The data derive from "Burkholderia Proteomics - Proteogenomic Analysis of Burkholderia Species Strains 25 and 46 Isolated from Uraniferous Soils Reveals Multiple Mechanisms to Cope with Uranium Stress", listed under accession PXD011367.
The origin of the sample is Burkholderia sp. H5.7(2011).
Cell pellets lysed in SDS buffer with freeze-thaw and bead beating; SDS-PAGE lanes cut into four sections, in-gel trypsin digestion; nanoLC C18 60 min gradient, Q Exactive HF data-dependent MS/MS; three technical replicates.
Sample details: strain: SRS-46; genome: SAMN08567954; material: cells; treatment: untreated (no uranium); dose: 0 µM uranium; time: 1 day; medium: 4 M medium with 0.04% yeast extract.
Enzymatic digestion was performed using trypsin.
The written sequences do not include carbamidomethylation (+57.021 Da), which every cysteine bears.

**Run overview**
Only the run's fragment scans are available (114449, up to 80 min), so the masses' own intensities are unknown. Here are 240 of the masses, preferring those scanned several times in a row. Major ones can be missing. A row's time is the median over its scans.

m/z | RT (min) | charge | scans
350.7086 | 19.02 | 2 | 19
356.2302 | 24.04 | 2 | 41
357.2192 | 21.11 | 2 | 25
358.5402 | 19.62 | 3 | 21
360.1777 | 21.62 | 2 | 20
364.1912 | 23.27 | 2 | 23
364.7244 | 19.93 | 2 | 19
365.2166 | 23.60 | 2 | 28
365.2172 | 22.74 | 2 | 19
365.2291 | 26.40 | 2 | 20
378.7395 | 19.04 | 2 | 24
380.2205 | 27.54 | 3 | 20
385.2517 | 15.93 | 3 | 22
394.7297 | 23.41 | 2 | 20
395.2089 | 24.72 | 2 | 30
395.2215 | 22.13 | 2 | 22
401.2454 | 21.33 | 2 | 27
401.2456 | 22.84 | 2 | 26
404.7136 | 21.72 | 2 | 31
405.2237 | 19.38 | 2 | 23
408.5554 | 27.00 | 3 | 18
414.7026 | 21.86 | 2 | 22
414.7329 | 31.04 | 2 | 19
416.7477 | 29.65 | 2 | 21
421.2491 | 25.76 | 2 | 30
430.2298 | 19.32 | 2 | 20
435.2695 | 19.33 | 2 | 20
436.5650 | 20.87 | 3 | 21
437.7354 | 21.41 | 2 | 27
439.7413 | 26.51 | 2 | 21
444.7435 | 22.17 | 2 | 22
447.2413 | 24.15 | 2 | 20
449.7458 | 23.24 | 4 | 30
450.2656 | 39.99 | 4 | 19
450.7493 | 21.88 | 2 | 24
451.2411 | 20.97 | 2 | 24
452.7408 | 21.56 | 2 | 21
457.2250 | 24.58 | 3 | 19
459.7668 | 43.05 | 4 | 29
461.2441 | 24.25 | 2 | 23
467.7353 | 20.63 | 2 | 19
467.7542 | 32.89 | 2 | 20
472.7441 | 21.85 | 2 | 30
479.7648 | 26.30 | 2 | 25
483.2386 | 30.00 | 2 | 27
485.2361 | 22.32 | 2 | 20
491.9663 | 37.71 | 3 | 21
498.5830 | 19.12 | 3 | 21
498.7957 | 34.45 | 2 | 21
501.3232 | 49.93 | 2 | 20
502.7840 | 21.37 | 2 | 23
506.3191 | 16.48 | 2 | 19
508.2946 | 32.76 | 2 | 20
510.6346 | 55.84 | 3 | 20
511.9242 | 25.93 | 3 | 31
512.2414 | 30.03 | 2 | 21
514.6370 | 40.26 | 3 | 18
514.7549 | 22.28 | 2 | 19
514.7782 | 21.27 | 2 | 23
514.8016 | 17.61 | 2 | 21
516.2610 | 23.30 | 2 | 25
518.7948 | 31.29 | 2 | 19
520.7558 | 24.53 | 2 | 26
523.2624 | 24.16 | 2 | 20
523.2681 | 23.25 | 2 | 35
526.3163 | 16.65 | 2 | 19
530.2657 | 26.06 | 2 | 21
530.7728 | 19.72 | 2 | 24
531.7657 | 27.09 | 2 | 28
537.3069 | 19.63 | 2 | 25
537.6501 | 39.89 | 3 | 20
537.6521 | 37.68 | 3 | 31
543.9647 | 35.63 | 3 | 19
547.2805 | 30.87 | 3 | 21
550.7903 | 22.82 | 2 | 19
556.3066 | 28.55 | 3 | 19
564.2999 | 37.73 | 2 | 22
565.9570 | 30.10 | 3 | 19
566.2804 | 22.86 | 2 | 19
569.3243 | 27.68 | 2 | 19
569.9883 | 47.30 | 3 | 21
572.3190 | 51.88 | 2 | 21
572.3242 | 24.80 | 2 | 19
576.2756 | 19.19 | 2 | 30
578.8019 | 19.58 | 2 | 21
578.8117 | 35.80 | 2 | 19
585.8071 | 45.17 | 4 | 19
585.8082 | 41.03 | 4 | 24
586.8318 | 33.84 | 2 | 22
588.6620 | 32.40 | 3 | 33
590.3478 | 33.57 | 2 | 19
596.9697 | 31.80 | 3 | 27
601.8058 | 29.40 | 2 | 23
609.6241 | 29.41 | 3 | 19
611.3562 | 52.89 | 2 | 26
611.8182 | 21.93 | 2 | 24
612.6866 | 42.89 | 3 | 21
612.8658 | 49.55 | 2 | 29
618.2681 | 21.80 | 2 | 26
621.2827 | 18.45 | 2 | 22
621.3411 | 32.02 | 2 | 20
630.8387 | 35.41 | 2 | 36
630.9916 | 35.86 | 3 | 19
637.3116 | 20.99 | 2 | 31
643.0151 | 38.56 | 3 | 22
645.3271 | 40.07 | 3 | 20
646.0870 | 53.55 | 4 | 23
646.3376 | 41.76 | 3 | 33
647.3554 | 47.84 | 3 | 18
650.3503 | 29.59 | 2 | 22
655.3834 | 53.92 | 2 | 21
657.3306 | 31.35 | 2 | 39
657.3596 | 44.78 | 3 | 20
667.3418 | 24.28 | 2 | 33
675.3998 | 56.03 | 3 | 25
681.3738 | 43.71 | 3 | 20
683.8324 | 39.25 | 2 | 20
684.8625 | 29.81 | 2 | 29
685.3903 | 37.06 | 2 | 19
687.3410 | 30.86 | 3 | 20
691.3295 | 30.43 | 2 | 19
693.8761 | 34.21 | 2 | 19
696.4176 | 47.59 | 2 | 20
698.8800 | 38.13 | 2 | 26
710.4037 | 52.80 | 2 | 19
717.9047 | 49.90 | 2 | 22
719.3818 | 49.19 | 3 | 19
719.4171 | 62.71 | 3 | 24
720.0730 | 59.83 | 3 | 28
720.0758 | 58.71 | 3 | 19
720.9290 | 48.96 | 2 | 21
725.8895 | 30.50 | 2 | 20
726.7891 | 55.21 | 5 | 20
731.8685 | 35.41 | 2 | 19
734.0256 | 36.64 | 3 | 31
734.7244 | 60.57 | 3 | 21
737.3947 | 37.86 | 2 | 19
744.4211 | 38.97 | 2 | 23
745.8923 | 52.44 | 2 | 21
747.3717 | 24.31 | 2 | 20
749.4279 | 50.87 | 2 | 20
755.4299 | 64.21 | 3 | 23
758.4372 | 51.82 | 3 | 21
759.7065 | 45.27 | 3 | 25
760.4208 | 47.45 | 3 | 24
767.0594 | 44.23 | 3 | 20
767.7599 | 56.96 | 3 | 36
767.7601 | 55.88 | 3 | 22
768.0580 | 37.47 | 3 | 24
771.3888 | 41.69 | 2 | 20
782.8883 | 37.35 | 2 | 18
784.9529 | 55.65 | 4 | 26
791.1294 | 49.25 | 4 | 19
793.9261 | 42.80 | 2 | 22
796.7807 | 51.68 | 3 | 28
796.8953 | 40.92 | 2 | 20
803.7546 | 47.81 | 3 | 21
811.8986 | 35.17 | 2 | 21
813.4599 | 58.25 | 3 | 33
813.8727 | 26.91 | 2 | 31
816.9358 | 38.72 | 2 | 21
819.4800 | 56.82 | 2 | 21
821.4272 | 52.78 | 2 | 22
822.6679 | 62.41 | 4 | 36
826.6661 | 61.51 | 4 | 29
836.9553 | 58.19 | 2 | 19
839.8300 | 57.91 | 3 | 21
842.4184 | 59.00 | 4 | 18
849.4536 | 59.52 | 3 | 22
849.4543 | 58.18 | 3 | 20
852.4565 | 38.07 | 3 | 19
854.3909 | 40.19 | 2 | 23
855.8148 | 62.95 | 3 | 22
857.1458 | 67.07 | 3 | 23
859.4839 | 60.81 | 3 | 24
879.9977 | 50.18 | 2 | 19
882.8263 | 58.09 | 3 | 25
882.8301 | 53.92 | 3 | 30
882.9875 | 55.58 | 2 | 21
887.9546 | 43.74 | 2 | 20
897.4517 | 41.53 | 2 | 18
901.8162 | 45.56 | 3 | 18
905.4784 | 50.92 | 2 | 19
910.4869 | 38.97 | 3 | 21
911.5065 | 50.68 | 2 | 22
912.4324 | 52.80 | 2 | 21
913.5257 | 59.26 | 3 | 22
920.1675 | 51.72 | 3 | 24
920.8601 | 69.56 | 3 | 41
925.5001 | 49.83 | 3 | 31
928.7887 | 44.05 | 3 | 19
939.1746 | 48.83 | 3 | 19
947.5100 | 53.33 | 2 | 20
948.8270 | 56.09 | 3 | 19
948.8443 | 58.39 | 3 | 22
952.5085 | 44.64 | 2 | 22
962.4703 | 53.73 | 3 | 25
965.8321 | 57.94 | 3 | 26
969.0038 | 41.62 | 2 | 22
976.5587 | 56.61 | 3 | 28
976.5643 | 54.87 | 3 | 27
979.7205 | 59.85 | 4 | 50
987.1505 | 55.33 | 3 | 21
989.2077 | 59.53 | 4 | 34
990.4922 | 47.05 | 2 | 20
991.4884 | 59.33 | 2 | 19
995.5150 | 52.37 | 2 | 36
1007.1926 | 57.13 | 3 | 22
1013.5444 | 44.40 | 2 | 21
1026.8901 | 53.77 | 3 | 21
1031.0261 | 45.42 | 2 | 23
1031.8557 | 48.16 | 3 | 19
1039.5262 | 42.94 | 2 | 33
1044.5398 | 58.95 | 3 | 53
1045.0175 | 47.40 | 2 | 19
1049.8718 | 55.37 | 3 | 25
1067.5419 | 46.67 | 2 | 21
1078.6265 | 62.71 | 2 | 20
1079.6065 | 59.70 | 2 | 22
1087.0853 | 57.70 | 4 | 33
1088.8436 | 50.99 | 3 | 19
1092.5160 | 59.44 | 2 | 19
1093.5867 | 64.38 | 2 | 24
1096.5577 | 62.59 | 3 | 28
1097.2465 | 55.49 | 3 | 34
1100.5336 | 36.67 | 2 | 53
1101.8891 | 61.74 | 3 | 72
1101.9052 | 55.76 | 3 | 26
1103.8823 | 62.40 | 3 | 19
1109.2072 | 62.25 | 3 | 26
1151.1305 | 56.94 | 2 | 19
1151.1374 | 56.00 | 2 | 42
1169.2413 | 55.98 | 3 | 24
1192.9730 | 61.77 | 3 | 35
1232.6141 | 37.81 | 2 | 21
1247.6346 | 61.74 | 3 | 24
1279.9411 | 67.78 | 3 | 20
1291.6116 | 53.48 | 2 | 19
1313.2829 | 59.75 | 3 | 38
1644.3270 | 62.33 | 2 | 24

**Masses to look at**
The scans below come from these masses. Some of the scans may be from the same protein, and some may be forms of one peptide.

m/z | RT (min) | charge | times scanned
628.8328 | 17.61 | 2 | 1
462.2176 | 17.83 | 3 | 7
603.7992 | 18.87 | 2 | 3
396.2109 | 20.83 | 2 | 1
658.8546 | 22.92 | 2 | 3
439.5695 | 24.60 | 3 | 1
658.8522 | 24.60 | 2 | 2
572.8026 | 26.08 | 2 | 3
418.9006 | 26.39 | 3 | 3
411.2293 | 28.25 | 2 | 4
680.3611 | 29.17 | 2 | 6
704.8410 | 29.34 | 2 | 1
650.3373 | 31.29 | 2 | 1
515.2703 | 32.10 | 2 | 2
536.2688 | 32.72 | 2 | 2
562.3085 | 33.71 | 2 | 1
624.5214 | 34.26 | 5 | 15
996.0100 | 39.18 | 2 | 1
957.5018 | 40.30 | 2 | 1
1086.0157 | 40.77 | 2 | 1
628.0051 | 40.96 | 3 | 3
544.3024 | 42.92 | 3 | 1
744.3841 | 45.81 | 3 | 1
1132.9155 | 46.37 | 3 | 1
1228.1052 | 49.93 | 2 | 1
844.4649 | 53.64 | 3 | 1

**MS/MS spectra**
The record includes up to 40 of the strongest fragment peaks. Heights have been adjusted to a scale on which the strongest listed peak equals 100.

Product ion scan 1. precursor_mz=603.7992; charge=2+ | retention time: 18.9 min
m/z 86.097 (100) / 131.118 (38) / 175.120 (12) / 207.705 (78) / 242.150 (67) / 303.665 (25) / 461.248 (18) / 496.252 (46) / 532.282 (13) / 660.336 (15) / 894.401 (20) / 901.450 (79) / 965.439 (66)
Best match: IQASM(ox)QASAQR [high]
Source protein: Uncharacterized protein (WL73_27920, A0A119M6G8, Burkholderia ubonensis)
Annotated peaks: 175.120: y1 +R, 461.248: y4 +SAQ, 532.282: y5 +A, 660.336: y6 +Q, 894.401: y8 +SM(ox), 965.439: y9 +A, 242.150: b2 +IQ, 901.450: y9-CH4SO, 86.097: L/I immonium

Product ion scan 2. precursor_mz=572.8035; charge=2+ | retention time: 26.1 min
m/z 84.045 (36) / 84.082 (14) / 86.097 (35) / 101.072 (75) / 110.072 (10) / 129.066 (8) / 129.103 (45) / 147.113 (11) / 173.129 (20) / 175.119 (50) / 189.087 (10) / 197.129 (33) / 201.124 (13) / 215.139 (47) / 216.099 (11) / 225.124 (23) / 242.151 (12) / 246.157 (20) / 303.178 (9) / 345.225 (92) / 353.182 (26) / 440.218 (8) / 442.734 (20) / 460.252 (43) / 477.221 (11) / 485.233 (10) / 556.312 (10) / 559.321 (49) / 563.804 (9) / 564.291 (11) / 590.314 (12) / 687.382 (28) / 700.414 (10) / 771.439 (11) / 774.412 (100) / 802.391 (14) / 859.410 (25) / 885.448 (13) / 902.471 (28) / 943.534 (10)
Best match: ELQSQVDVAR [high]
Source protein: Secretion protein HlyD (WM16_04495, A0A119UXM8, Burkholderia ubonensis)
Annotated peaks: 175.119: y1 +R, 246.157: y2 +A, 345.225: y3 +V, 460.252: y4 +D, 559.321: y5 +V, 687.382: y6 +Q, 774.412: y7 +S, 902.471: y8 +Q, 885.448: y8-NH3, 442.734: y8-H2O++, 225.124: b2-H2O, 353.182: b3-H2O, 440.218: b4-H2O, 215.139: a2, 564.291: precursor-NH3++, 216.099: internal QS, 242.151: internal LQ, 84.045: E-H2O immonium, 86.097: L/I immonium, 101.072: Q immonium

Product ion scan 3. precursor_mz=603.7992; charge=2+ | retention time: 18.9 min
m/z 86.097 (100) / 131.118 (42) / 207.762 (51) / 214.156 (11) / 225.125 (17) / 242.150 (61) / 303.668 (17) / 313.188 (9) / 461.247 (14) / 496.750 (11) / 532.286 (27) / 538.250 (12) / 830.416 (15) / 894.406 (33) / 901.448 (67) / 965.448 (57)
Same precursor as scan 1 and at about the same time. Recurring here: scan 1's b2, y4, y5, y8 and y9.
Best match: IQASM(ox)QASAQR [fairly high]
Source protein: Uncharacterized protein (WL73_27920, A0A119M6G8, Burkholderia ubonensis)
Annotated peaks: 461.247: y4, 532.286: y5 +A, 894.406: y8 +SM(ox)Q, 965.448: y9 +A, 242.150: b2 +IQ, 313.188: b3 +A, 830.416: y8-CH4SO, 901.448: y9-CH4SO, 538.250: y10-H2O++, 225.125: b2-NH3, 214.156: a2, 86.097: L/I immonium

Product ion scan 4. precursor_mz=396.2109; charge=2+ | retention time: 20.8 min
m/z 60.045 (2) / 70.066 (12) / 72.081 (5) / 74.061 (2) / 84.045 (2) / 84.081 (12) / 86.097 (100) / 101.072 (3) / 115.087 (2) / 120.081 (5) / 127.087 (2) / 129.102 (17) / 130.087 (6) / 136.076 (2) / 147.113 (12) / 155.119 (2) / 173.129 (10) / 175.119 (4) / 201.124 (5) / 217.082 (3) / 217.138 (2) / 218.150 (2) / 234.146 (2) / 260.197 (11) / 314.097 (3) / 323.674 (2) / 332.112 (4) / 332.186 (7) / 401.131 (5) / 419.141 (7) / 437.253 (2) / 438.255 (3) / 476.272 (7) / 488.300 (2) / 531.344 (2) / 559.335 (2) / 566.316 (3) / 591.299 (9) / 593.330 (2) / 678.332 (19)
Best match: LSDSEIK [fairly high]
Source protein: Cytochrome C (WJ96_22485, A0AAW3MMS7, Burkholderia ubonensis)
Annotated peaks: 147.113: y1 +K, 260.197: y2 +I, 476.272: y4 +SE, 591.299: y5 +D, 678.332: y6 +S, 201.124: b2 +LS, 129.102: y1-H2O, 130.087: y1-NH3, 173.129: a2, 217.082: internal SE, 314.097: internal DSE-H2O, 332.112: internal DSE, 419.141: internal SDSE, 60.045: S immonium, 84.045: E-H2O immonium, 84.081: K-NH3 immonium, 86.097: L/I immonium

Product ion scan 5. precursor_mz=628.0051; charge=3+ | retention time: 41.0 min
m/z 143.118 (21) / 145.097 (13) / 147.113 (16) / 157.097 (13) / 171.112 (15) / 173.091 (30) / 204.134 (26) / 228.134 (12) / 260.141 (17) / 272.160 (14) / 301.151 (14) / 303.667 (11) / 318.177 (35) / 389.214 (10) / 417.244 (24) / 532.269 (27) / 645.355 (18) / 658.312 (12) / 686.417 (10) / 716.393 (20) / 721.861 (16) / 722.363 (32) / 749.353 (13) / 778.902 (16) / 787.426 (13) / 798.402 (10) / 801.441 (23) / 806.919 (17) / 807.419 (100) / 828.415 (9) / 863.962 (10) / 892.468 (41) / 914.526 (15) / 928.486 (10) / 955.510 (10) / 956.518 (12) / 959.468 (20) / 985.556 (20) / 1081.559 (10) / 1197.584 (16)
Best match: VGIGLTDRDPAAALDVNGK [high]
Source protein: Uncharacterized protein (WL73_27920, A0A119M6G8, Burkholderia ubonensis)
Annotated peaks: 147.113: y1 +K, 204.134: y2 +G, 318.177: y3 +N, 417.244: y4 +V, 532.269: y5 +D, 645.355: y6 +L, 716.393: y7 +A, 787.426: y8 +A, 955.510: y10 +PA, 721.861: y14++, 806.919: y16++ +GL, 157.097: b2 +VG, 301.151: y3-NH3, 798.402: y16-NH3++, 228.134: internal GIG
Likely co-fragmented peptide: TAVALDAIINQK (2+, m/z 628.86): 173.091: b2, 272.160: b3, 389.214: y3, 686.417: y6, 801.441: y7, 914.526: y8

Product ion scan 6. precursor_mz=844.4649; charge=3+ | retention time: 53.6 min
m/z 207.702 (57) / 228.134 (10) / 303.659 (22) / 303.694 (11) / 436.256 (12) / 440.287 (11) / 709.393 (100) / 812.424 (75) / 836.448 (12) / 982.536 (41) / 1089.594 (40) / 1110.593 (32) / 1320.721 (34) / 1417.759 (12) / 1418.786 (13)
Best match: QVVIVDQAFNPPLQGIPYTYIR [fairly high]
Source protein: Uncharacterized protein (WL73_27920, A0A119M6G8, Burkholderia ubonensis)
Annotated peaks: 812.424: y6, 982.536: y8 +GI, 1110.593: y9 +Q, 1320.721: y11 +PL, 1417.759: y12 +P, 709.393: y12++, 228.134: b2 +QV, 440.287: b4 +VI, 836.448: b8-NH3, 436.256: internal PPLQ

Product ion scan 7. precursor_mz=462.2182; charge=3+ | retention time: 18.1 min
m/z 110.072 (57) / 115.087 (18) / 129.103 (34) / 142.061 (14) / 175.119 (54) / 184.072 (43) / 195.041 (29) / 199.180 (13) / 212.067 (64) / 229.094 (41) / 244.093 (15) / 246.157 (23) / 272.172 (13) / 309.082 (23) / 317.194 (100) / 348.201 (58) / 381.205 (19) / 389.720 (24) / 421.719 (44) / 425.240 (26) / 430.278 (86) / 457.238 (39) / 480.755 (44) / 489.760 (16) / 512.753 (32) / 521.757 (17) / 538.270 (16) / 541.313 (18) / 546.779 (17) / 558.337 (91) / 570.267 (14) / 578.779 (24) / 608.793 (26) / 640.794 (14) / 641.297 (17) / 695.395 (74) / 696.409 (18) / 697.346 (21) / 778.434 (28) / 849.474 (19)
Best match: NNNEAMHQIASR [fairly high]
Source protein: Cytochrome C (WJ96_22485, A0AAW3MMS7, Burkholderia ubonensis)
Annotated peaks: 175.119: y1 +R, 421.719: y7++, 457.238: y8++ +A, 521.757: y9++ +E, 578.779: y10++ +N, 229.094: b2 +NN, 512.753: y9-H2O++, 570.267: y10-NH3++, 212.067: b2-NH3, 110.072: H immonium

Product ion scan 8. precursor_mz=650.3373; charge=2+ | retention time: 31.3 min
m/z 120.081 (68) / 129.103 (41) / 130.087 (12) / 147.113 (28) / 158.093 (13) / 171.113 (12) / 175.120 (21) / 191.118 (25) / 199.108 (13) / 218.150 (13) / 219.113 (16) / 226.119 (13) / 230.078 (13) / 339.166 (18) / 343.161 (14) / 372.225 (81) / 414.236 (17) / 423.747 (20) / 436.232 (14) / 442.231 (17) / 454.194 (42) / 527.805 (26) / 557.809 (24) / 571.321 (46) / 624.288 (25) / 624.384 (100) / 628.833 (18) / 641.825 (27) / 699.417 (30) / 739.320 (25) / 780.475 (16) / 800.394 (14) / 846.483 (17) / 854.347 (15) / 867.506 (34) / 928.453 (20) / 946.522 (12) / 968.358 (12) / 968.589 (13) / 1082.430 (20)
Best match: (pyro)-QLNDFKAQPGAK [high]
Source protein: Cytochrome C (WJ96_22485, A0AAW3MMS7, Burkholderia ubonensis)
Annotated peaks: 147.113: y1 +K, 218.150: y2 +A, 372.225: y4 +PG, 571.321: y6 +AQ, 699.417: y7 +K, 846.483: y8 +F, 423.747: y8++, 339.166: b3 +(pyro)-QLN, 454.194: b4 +D, 800.394: b7 +FKA, 928.453: b8 +Q, 129.103: y1-H2O, 130.087: y1-NH3, 641.825: precursor-NH3++, 226.119: internal QP, 230.078: internal ND, 343.161: internal LND, 120.081: F immonium

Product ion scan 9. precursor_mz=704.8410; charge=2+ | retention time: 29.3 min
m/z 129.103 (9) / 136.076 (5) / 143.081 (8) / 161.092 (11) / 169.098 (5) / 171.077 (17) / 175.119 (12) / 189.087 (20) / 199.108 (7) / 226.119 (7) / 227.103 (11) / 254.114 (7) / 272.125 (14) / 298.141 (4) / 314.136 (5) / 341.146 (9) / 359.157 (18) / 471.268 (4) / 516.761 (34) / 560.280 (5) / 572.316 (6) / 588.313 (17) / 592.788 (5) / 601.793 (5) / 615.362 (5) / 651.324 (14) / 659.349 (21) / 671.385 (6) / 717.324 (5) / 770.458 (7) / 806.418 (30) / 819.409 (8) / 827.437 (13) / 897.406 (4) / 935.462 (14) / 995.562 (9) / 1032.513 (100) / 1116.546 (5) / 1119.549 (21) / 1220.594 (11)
Best match: TSTSPEFAANVER [high]
Source protein: Uncharacterized protein (WL73_27920, A0A119M6G8, Burkholderia ubonensis)
Annotated peaks: 175.119: y1 +R, 588.313: y5, 659.349: y6 +A, 806.418: y7 +F, 935.462: y8 +E, 1032.513: y9 +P, 516.761: y9++, 1119.549: y10 +S, 560.280: y10++, 1220.594: y11 +T, 189.087: b2 +TS, 601.793: y11-H2O++, 171.077: b2-H2O, 272.125: b3-H2O, 359.157: b4-H2O, 161.092: a2, 143.081: internal AA, 199.108: internal PE-CO, 227.103: internal PE, 314.136: internal SPE

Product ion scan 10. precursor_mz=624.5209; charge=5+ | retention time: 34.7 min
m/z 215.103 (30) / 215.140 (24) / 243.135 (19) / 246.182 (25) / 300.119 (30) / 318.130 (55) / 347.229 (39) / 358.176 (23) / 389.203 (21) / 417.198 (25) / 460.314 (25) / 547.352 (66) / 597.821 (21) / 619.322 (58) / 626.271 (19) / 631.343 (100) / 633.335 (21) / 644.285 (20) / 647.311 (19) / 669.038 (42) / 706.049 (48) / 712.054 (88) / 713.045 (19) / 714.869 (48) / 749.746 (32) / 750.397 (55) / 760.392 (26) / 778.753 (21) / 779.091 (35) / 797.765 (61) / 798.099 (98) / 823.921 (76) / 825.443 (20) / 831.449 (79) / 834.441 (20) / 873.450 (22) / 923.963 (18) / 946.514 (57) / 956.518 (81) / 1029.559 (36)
Best match: no peptide assigned

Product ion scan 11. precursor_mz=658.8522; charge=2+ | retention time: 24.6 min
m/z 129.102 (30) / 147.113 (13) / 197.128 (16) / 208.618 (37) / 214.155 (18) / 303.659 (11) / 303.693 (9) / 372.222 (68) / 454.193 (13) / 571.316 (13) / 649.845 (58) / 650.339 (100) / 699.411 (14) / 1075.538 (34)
Relative to scan 8, the neutral mass is about 17.03 Da heavier. Shared peaks include scan 8's y1, y4, y6 and y7.
Best match: QLNDFKAQPGAK [fairly high]
Source protein: Cytochrome C (WJ96_22485, A0AAW3MMS7, Burkholderia ubonensis)
Annotated peaks: 147.113: y1 +K, 372.222: y4 +PGA, 571.316: y6 +AQ, 699.411: y7 +K, 1075.538: y10 +NDF, 129.102: y1-H2O, 454.193: b4-NH3, 214.155: a2, 649.845: precursor-H2O++, 650.339: precursor-NH3++

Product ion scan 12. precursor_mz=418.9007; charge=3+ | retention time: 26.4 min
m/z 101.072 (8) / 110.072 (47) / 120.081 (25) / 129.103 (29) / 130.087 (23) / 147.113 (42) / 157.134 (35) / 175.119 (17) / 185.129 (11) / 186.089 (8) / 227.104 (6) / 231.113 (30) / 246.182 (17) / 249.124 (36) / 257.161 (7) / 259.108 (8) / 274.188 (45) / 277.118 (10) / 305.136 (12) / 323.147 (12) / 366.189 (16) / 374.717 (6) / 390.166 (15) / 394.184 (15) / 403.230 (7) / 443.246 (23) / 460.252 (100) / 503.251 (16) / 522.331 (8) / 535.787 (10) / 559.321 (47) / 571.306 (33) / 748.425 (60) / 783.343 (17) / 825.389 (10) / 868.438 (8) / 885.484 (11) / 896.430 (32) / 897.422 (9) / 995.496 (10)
Best match: LAGQHPEYLVK [high]
Source protein: Cytochrome C (WJ96_22485, A0AAW3MMS7, Burkholderia ubonensis)
Annotated peaks: 147.113: y1 +K, 246.182: y2 +V, 522.331: y4 +YL, 748.425: y6 +PE, 374.717: y6++, 885.484: y7 +H, 443.246: y7++, 535.787: y9++ +GQ, 571.306: y10++ +A, 185.129: b2 +LA, 896.430: b8, 129.103: y1-H2O, 130.087: y1-NH3, 157.134: a2, 868.438: a8, 186.089: internal GQ, 227.104: internal PE, 323.147: internal GQH, 390.166: internal PEY, 394.184: internal AGQH, 503.251: internal PEYL, 101.072: Q immonium, 110.072: H immonium

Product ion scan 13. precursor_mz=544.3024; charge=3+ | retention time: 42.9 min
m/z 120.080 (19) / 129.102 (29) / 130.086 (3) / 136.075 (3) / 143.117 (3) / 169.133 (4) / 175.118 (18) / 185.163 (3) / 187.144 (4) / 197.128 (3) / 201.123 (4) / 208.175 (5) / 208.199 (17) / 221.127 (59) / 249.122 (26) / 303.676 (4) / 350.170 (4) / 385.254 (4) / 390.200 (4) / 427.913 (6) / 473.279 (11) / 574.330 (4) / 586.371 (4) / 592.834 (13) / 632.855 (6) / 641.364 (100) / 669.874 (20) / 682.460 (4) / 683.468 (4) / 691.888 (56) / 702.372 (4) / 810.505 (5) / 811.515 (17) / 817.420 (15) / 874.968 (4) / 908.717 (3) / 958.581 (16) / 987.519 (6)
Best match: TFTPAERELLAAGVR [fairly high]
Source protein: Uncharacterized protein (WL73_27920, A0A119M6G8, Burkholderia ubonensis)
Annotated peaks: 175.118: y1 +R, 473.279: y5, 586.371: y6 +L, 592.834: y11++, 641.364: y12++ +P, 427.913: y12+++, 691.888: y13++ +T, 249.122: b2 +TF, 350.170: b3 +T, 632.855: y12-NH3++, 221.127: a2, 120.080: F immonium

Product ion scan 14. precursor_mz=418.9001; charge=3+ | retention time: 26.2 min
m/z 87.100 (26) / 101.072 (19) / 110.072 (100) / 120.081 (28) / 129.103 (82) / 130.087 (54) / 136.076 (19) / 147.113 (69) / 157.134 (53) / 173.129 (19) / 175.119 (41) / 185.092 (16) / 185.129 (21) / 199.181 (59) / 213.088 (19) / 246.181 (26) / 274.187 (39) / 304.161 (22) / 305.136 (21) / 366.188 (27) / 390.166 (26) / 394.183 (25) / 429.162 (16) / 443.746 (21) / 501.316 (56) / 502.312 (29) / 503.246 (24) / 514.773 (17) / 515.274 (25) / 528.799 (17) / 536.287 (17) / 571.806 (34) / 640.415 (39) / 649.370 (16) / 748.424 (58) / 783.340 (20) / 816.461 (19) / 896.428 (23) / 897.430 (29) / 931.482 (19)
Same precursor as scan 12 and at about the same time. Shared peaks include that scan's b2, b8, y1, y2 and y6.
Best match: LAGQHPEYLVK [high]
Source protein: Cytochrome C (WJ96_22485, A0AAW3MMS7, Burkholderia ubonensis)
Annotated peaks: 147.113: y1 +K, 246.181: y2 +V, 748.424: y6, 185.129: b2 +LA, 896.428: b8, 129.103: y1-H2O, 130.087: y1-NH3, 157.134: a2, 390.166: internal PEY, 394.183: internal AGQH, 101.072: Q immonium, 110.072: H immonium, 136.076: Y immonium

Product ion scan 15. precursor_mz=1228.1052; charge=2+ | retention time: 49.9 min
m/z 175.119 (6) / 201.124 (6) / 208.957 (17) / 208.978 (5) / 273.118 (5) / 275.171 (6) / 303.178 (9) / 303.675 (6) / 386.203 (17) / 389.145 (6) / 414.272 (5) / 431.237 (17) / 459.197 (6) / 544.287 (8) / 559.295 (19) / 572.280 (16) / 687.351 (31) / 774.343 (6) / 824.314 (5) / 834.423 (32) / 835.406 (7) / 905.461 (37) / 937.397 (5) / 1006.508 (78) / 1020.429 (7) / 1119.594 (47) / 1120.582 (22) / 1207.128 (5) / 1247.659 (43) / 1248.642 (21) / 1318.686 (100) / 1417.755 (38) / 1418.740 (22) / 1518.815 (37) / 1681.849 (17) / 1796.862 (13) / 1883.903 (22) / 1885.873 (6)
Best match: LSGQWSDYTVAQLTAFQQGAGAR [high]
Source protein: Cytochrome C (WJ96_22485, A0AAW3MMS7, Burkholderia ubonensis)
Annotated peaks: 175.119: y1 +R, 303.178: y3 +GA, 431.237: y5 +GA, 559.295: y6 +Q, 687.351: y7 +Q, 834.423: y8 +F, 905.461: y9 +A, 1006.508: y10 +T, 1119.594: y11 +L, 1247.659: y12 +Q, 1318.686: y13 +A, 1417.755: y14 +V, 1518.815: y15 +T, 201.124: b2 +LS, 386.203: b4 +GQ, 572.280: b5 +W, 774.343: b7 +SD, 937.397: b8 +Y, 544.287: a5, 273.118: internal SGQ, 389.145: internal WSD, 459.197: internal SGQW

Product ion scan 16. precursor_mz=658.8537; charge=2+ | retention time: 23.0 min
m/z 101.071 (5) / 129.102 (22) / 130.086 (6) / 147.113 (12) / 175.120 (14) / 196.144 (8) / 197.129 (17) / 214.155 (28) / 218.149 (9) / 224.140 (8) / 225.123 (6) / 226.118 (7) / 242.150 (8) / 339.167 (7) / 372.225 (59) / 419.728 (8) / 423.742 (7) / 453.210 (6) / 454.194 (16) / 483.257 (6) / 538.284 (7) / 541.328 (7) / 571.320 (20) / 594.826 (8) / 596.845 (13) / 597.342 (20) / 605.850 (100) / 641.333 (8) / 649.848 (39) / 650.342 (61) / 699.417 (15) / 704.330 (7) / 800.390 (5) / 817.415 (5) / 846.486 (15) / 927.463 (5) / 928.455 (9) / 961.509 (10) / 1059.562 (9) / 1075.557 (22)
Same precursor as scan 11, but 2 min earlier. Recurring here: that scan's y1, y4, y6, y7 and y10.
Best match: QLNDFKAQPGAK [high]
Source protein: Cytochrome C (WJ96_22485, A0AAW3MMS7, Burkholderia ubonensis)
Annotated peaks: 147.113: y1 +K, 218.149: y2 +A, 372.225: y4 +PG, 571.320: y6 +AQ, 699.417: y7 +K, 846.486: y8 +F, 423.742: y8++, 961.509: y9 +D, 1075.557: y10 +N, 538.284: y10++, 594.826: y11++ +L, 242.150: b2 +QL, 817.415: b7, 129.102: y1-H2O, 130.086: y1-NH3, 483.257: y5-NH3, 224.140: b2-H2O, 225.123: b2-NH3, 339.167: b3-NH3, 453.210: b4-H2O, 454.194: b4-NH3, 800.390: b7-NH3, 927.463: b8-H2O, 928.455: b8-NH3, 101.071: a1, 214.155: a2, 649.848: precursor-H2O++, 650.342: precursor-NH3++, 226.118: internal QP

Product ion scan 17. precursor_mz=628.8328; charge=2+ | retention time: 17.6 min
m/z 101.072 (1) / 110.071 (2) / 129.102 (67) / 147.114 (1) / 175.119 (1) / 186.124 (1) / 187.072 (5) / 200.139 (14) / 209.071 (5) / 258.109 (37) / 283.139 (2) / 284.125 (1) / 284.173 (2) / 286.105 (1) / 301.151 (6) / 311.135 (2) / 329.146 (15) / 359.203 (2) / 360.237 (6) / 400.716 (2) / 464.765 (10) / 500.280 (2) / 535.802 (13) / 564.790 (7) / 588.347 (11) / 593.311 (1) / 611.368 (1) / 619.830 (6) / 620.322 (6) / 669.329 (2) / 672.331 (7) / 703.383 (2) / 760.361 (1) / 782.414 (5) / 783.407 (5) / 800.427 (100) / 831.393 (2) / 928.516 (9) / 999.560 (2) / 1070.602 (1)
Best match: ADAAKPDLDRGK [high]
Source protein: Cytochrome C (WJ96_22485, A0AAW3MMS7, Burkholderia ubonensis)
Annotated peaks: 147.114: y1 +K, 360.237: y3 +RG, 588.347: y5 +LD, 703.383: y6 +D, 800.427: y7 +P, 400.716: y7++, 928.516: y8 +K, 464.765: y8++, 999.560: y9 +A, 500.280: y9++, 1070.602: y10 +A, 535.802: y10++, 593.311: y11++ +D, 187.072: b2 +AD, 258.109: b3 +A, 329.146: b4 +A, 669.329: b7 +KPD, 782.414: b8 +L, 129.102: y1-H2O, 186.124: y2-H2O, 783.407: y7-NH3, 311.135: b4-H2O, 301.151: a4, 619.830: precursor-H2O++, 620.322: precursor-NH3++, 200.139: internal AK

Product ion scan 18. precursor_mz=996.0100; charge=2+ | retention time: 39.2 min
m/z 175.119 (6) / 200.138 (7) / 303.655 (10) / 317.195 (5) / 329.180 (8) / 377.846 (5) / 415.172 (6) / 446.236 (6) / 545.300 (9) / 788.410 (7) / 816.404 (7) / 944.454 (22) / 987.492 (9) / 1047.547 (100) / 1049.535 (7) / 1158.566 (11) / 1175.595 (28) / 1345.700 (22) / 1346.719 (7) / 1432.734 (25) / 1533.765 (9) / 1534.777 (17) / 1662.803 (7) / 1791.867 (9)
Best match: AKEETSGLQPYLEVEAAR [high]
Source protein: Uncharacterized protein (WL73_27920, A0A119M6G8, Burkholderia ubonensis)
Annotated peaks: 175.119: y1 +R, 317.195: y3 +AA, 446.236: y4 +E, 545.300: y5 +V, 1047.547: y9, 1175.595: y10 +Q, 1345.700: y12 +GL, 1432.734: y13 +S, 1533.765: y14 +T, 1662.803: y15 +E, 1791.867: y16 +E, 200.138: b2 +AK, 329.180: b3 +E, 816.404: b8, 944.454: b9 +Q, 1158.566: y10-NH3, 788.410: a8, 987.492: precursor-NH3++, 1534.777: y14 iso1

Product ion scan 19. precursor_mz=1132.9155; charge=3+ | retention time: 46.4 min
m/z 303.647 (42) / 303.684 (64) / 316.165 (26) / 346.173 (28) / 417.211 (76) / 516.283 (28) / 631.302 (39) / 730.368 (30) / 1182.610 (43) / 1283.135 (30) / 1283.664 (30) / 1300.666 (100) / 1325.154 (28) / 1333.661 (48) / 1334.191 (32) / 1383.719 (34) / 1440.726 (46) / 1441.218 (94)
Best match: TPFAVDVTDSPYQYVVAGGKPQAGAGTISTNGVK with an M+1 precursor [low]
Source protein: Uncharacterized protein (WL73_27920, A0A119M6G8, Burkholderia ubonensis), if the peptide is right
Annotated peaks: 1300.666: y14, 1283.135: y26++, 1333.661: y27++ +T, 1440.726: y29++ +DV, 346.173: b3 +TPF, 417.211: b4 +A, 516.283: b5 +V, 631.302: b6 +D, 730.368: b7 +V, 1283.664: y14-NH3, 1325.154: y27-NH3++, 316.165: internal PFA, 1441.218: y29++ iso1

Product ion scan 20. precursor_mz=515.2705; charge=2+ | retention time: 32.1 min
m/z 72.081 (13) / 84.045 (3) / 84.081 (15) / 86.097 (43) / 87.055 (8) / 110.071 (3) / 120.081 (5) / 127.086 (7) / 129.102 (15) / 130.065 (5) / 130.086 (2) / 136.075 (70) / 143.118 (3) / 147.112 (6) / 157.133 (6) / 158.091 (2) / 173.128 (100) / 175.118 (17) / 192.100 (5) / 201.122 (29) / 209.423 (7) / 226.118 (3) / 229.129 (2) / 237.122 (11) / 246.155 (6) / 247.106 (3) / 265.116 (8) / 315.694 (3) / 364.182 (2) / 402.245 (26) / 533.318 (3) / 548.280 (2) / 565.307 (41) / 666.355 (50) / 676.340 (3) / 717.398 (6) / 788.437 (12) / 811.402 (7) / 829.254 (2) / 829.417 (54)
Best match: SLYTYGVAR [high]
Source protein: Uncharacterized protein (WL73_27920, A0A119M6G8, Burkholderia ubonensis)
Annotated peaks: 175.118: y1 +R, 246.155: y2 +A, 402.245: y4 +GV, 565.307: y5 +Y, 666.355: y6 +T, 829.417: y7 +Y, 201.122: b2 +SL, 364.182: b3 +Y, 158.091: y1-NH3, 229.129: y2-NH3, 548.280: y5-NH3, 811.402: y7-H2O, 173.128: a2, 237.122: internal YT-CO, 247.106: internal YT-H2O, 265.116: internal YT, 72.081: V immonium, 86.097: L/I immonium, 136.075: Y immonium

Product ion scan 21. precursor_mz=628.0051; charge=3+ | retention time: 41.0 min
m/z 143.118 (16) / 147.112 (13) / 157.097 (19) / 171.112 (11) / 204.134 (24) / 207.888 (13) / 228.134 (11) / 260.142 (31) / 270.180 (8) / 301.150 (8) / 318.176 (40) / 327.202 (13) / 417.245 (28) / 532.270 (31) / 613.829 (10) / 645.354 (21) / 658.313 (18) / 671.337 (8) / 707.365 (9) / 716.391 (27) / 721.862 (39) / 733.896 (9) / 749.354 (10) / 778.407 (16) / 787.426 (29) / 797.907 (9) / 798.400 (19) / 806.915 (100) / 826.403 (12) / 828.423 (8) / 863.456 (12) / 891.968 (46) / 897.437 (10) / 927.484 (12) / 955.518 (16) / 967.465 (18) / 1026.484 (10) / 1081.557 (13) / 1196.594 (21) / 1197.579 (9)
The same precursor as scan 5 and at about the same time. Shared peaks include scan 5's y4, y5, y6, y7, y8, y10, y14++ and y16++.
Best match: VGIGLTDRDPAAALDVNGK [high]
Source protein: Uncharacterized protein (WL73_27920, A0A119M6G8, Burkholderia ubonensis)
Annotated peaks: 147.112: y1 +K, 204.134: y2 +G, 318.176: y3 +N, 417.245: y4 +V, 532.270: y5 +D, 645.354: y6 +L, 716.391: y7 +A, 787.426: y8 +A, 955.518: y10 +PA, 613.829: y12++ +RD, 671.337: y13++ +D, 721.862: y14++ +T, 778.407: y15++ +L, 806.915: y16++ +G, 863.456: y17++ +I, 891.968: y18++ +G, 157.097: b2 +VG, 270.180: b3 +I, 327.202: b4 +G, 927.484: b9, 301.150: y3-NH3, 797.907: y16-H2O++, 798.400: y16-NH3++, 143.118: internal GI-CO, 171.112: internal GI, 228.134: internal GIG

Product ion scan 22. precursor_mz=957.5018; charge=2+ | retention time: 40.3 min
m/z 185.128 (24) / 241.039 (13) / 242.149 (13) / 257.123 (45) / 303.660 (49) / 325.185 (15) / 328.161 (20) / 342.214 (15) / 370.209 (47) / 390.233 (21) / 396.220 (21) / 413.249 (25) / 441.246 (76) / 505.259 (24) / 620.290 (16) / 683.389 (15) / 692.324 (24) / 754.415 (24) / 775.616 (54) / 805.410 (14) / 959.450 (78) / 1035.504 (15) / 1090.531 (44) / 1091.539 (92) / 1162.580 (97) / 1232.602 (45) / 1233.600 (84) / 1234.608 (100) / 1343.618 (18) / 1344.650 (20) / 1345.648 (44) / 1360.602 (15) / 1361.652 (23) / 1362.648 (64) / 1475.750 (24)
Best match: ALAGGALQAAGTQIADDGSVK [fairly high]
Source protein: a variant or close relative of Uncharacterized protein (WL73_27920, A0A119M6G8, Burkholderia ubonensis)
Annotated peaks: 390.233: y4, 505.259: y5 +D, 620.290: y6 +D, 1090.531: y11, 1232.602: y13 +AA, 185.128: b2 +AL, 370.209: b5 +AGG, 441.246: b6 +A, 1343.618: y14-NH3, 342.214: a5, 413.249: a6, 242.149: internal LAG, 257.123: internal AGGA, 328.161: internal QAAG

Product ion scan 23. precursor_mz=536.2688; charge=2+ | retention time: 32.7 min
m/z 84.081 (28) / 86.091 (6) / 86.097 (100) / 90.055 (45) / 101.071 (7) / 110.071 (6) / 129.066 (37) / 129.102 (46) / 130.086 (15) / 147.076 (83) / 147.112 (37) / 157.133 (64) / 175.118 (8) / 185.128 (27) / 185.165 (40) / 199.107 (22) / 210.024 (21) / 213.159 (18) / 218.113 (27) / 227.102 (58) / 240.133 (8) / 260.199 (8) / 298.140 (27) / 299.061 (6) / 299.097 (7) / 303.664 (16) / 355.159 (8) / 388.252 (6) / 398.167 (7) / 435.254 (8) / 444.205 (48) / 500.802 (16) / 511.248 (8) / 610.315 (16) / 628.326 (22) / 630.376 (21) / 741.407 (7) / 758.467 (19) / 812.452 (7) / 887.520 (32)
Best match: LVGDGSVPEAGA [fairly high]
Source protein: Uncharacterized protein (WL73_27920, A0A119M6G8, Burkholderia ubonensis)
Annotated peaks: 90.055: y1 +A, 147.076: y2 +G, 218.113: y3 +A, 444.205: y5 +PE, 213.159: b2 +LV, 628.326: b7, 129.066: y2-H2O, 511.248: b6-H2O, 610.315: b7-H2O, 185.165: a2, 199.107: internal PE-CO, 227.102: internal PE, 298.140: internal PEA, 355.159: internal PEAG, 86.097: L/I immonium

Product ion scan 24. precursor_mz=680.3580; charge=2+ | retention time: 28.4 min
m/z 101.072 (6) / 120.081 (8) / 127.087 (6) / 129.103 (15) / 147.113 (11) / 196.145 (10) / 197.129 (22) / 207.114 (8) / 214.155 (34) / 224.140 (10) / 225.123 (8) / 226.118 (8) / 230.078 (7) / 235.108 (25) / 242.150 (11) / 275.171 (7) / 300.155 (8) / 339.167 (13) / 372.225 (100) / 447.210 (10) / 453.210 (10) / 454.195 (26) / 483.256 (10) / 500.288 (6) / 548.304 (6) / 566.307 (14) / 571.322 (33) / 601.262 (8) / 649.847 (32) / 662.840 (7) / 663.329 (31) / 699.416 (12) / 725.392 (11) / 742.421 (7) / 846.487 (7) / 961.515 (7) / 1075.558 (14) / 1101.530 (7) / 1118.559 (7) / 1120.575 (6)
Best match: no confident match

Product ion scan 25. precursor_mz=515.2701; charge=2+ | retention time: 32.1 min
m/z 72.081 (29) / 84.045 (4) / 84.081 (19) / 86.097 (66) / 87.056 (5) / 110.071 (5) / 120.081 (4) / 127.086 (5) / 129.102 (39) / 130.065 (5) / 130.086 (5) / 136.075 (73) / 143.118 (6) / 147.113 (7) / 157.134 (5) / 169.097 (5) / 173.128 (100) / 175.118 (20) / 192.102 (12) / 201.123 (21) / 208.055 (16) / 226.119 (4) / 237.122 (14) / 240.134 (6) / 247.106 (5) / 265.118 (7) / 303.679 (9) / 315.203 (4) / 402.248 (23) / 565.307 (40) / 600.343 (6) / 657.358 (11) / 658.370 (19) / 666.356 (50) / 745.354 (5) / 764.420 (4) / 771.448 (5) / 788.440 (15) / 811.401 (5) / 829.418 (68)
The same precursor as scan 20 and at about the same time. Shared peaks include that scan's b2, y1, y4, y5, y6 and y7.
Best match: SLYTYGVAR [high]
Source protein: Uncharacterized protein (WL73_27920, A0A119M6G8, Burkholderia ubonensis)
Annotated peaks: 175.118: y1 +R, 402.248: y4 +GVA, 565.307: y5 +Y, 666.356: y6 +T, 829.418: y7 +Y, 201.123: b2 +SL, 811.401: y7-H2O, 173.128: a2, 237.122: internal YT-CO, 247.106: internal YT-H2O, 265.118: internal YT, 72.081: V immonium, 86.097: L/I immonium, 136.075: Y immonium

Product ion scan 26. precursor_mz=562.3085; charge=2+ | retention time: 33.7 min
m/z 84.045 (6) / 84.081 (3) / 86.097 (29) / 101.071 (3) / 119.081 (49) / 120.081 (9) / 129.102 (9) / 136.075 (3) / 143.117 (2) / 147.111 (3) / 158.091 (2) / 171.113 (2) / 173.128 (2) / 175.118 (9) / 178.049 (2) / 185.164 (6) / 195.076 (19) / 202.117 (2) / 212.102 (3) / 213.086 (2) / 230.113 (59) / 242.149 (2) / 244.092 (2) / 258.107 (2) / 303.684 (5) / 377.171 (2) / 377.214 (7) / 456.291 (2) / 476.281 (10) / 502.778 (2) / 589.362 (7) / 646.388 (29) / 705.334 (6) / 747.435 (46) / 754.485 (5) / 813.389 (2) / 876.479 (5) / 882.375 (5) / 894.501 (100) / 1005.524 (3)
Best match: TQFTGLVTTR [high]
Source protein: Uncharacterized protein (WL73_27920, A0A119M6G8, Burkholderia ubonensis)
Annotated peaks: 175.118: y1 +R, 377.214: y3 +TT, 476.281: y4 +V, 589.362: y5 +L, 646.388: y6 +G, 747.435: y7 +T, 894.501: y8 +F, 230.113: b2 +TQ, 158.091: y1-NH3, 1005.524: y9-NH3, 502.778: y9-H2O++, 212.102: b2-H2O, 213.086: b2-NH3, 202.117: a2, 143.117: internal GL-CO, 171.113: internal GL, 84.045: Q-NH3 immonium, 86.097: L/I immonium, 101.071: Q immonium, 120.081: F immonium

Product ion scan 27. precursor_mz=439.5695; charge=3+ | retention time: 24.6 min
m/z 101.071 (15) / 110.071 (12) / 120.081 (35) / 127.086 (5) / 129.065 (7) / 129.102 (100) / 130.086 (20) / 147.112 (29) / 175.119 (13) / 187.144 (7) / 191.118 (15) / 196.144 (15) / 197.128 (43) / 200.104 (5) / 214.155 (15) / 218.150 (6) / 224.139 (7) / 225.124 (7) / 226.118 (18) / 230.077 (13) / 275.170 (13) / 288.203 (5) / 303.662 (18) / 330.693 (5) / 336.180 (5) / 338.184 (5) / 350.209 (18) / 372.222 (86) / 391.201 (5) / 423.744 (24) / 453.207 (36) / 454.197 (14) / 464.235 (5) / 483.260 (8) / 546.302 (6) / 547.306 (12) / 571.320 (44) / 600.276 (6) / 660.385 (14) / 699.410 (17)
Same neutral mass as scan 11, at another charge and at about the same time. Recurring here: scan 11's y1, y4, y6 and y7.
Best match: QLNDFKAQPGAK [high]
Source protein: Cytochrome C (WJ96_22485, A0AAW3MMS7, Burkholderia ubonensis)
Annotated peaks: 147.112: y1 +K, 218.150: y2 +A, 275.170: y3 +G, 372.222: y4 +P, 571.320: y6 +AQ, 699.410: y7 +K, 350.209: y7++, 423.744: y8++ +F, 129.102: y1-H2O, 130.086: y1-NH3, 483.260: y5-NH3, 224.139: b2-H2O, 225.124: b2-NH3, 338.184: b3-H2O, 453.207: b4-H2O, 600.276: b5-H2O, 464.235: b8-H2O++, 101.071: a1, 214.155: a2, 129.065: internal GA, 200.104: internal AQ, 226.118: internal QP, 230.077: internal ND, 120.081: F immonium

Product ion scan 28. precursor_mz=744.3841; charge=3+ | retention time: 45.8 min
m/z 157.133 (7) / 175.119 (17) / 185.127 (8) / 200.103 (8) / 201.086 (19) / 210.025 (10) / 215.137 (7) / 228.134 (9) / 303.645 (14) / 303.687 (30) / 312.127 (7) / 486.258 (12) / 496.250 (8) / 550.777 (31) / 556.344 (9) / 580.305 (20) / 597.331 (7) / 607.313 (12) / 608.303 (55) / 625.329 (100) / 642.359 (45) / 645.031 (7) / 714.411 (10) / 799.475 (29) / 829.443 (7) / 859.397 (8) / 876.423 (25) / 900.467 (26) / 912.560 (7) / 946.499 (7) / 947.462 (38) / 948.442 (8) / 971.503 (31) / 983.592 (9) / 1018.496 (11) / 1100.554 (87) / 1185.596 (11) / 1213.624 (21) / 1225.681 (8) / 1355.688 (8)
Best match: unassigned

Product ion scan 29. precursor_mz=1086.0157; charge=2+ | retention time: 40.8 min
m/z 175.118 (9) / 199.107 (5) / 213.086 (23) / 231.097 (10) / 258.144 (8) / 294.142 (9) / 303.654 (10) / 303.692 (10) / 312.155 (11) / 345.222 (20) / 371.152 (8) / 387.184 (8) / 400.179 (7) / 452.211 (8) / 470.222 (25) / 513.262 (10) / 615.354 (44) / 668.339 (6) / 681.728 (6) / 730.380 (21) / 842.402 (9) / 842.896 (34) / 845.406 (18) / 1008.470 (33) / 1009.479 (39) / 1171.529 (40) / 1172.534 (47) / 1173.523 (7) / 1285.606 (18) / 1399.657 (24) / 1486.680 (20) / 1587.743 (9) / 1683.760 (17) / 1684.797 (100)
Best match: ETVGTPTSNLYYDDGNVGIR [high]
Source protein: Uncharacterized protein (WL73_27920, A0A119M6G8, Burkholderia ubonensis)
Annotated peaks: 175.118: y1 +R, 345.222: y3 +GI, 615.354: y6 +GNV, 730.380: y7 +D, 845.406: y8 +D, 1008.470: y9 +Y, 1171.529: y10 +Y, 842.402: y15++, 231.097: b2 +ET, 387.184: b4 +VG, 213.086: b2-H2O, 312.155: b3-H2O, 470.222: b5-H2O, 199.107: internal TP, 258.144: internal TVG, 400.179: internal PTSN, 513.262: internal PTSNL, 1009.479: y9 iso1, 1172.534: y10 iso1

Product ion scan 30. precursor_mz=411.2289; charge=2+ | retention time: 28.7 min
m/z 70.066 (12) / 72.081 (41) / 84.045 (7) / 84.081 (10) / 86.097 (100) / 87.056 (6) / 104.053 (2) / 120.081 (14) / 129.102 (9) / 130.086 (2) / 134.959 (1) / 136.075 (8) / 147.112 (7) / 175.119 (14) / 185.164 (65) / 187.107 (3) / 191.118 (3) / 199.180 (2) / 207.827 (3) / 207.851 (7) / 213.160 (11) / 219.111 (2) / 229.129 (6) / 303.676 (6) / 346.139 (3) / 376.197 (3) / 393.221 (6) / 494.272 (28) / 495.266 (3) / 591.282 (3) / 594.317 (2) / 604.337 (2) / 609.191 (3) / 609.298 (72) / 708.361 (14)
Best match: LVDTFAR [high]
Source protein: Uncharacterized protein (WL73_27920, A0A119M6G8, Burkholderia ubonensis)
Annotated peaks: 175.119: y1 +R, 393.221: y3 +FA, 494.272: y4 +T, 609.298: y5 +D, 708.361: y6 +V, 213.160: b2 +LV, 229.129: y2-NH3, 376.197: y3-NH3, 591.282: y5-H2O, 185.164: a2, 191.118: internal FA-CO, 219.111: internal FA, 72.081: V immonium, 86.097: L/I immonium, 120.081: F immonium

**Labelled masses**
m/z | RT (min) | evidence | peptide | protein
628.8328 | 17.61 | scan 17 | ADAAKPDLDRGK | Cytochrome C (A0AAW3MMS7)
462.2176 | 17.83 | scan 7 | NNNEAMHQIASR | Cytochrome C (A0AAW3MMS7)
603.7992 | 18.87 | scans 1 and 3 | IQASM(ox)QASAQR | Uncharacterized protein (A0A119M6G8)
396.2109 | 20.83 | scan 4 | LSDSEIK | Cytochrome C (A0AAW3MMS7)
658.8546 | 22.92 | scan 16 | QLNDFKAQPGAK | Cytochrome C (A0AAW3MMS7)
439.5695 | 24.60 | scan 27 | QLNDFKAQPGAK | Cytochrome C (A0AAW3MMS7)
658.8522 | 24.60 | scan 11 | QLNDFKAQPGAK | Cytochrome C (A0AAW3MMS7)
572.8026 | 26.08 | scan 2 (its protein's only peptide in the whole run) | ELQSQVDVAR | Secretion protein HlyD (A0A119UXM8) (rests on one peptide)
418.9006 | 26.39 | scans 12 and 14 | LAGQHPEYLVK | Cytochrome C (A0AAW3MMS7)
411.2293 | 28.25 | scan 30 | LVDTFAR | Uncharacterized protein (A0A119M6G8)
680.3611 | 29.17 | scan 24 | not assigned | -
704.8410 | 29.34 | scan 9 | TSTSPEFAANVER | Uncharacterized protein (A0A119M6G8)
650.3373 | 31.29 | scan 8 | (pyro)-QLNDFKAQPGAK | Cytochrome C (A0AAW3MMS7)
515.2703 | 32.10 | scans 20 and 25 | SLYTYGVAR | Uncharacterized protein (A0A119M6G8)
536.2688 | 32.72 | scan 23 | LVGDGSVPEAGA | Uncharacterized protein (A0A119M6G8)
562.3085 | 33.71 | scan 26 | TQFTGLVTTR | Uncharacterized protein (A0A119M6G8)
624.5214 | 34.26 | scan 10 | not assigned | -
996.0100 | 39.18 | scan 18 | AKEETSGLQPYLEVEAAR | Uncharacterized protein (A0A119M6G8)
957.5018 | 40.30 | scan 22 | ALAGGALQAAGTQIADDGSVK | a variant or close relative of Uncharacterized protein (A0A119M6G8)
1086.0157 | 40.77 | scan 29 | ETVGTPTSNLYYDDGNVGIR | Uncharacterized protein (A0A119M6G8)
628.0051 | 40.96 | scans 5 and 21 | VGIGLTDRDPAAALDVNGK | Uncharacterized protein (A0A119M6G8)
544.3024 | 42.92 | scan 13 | TFTPAERELLAAGVR | Uncharacterized protein (A0A119M6G8)
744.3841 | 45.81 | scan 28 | not assigned | -
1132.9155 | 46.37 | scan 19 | TPFAVDVTDSPYQYVVAGGKPQAGAGTISTNGVK with an M+1 precursor (uncertain) | Uncharacterized protein (A0A119M6G8), if the peptide is right
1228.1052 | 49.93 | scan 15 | LSGQWSDYTVAQLTAFQQGAGAR | Cytochrome C (A0AAW3MMS7)
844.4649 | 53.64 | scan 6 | QVVIVDQAFNPPLQGIPYTYIR | Uncharacterized protein (A0A119M6G8)

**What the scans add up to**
- Scans 1, 3, 5, 6, 9, 13, 18, 20, 21, 22, 23, 25, 26, 29 and 30: 12 peptides of Uncharacterized protein (WL73_27920, A0A119M6G8, Burkholderia ubonensis) or of its close relatives. Scan 19 may belong here too.
- Scans 4, 7, 8, 11, 12, 14, 15, 16, 17 and 27: 6 peptides of Cytochrome C (WJ96_22485, A0AAW3MMS7, Burkholderia ubonensis). These scans cover residues 27-38, 63-85 and 166-207 of its 217 residues.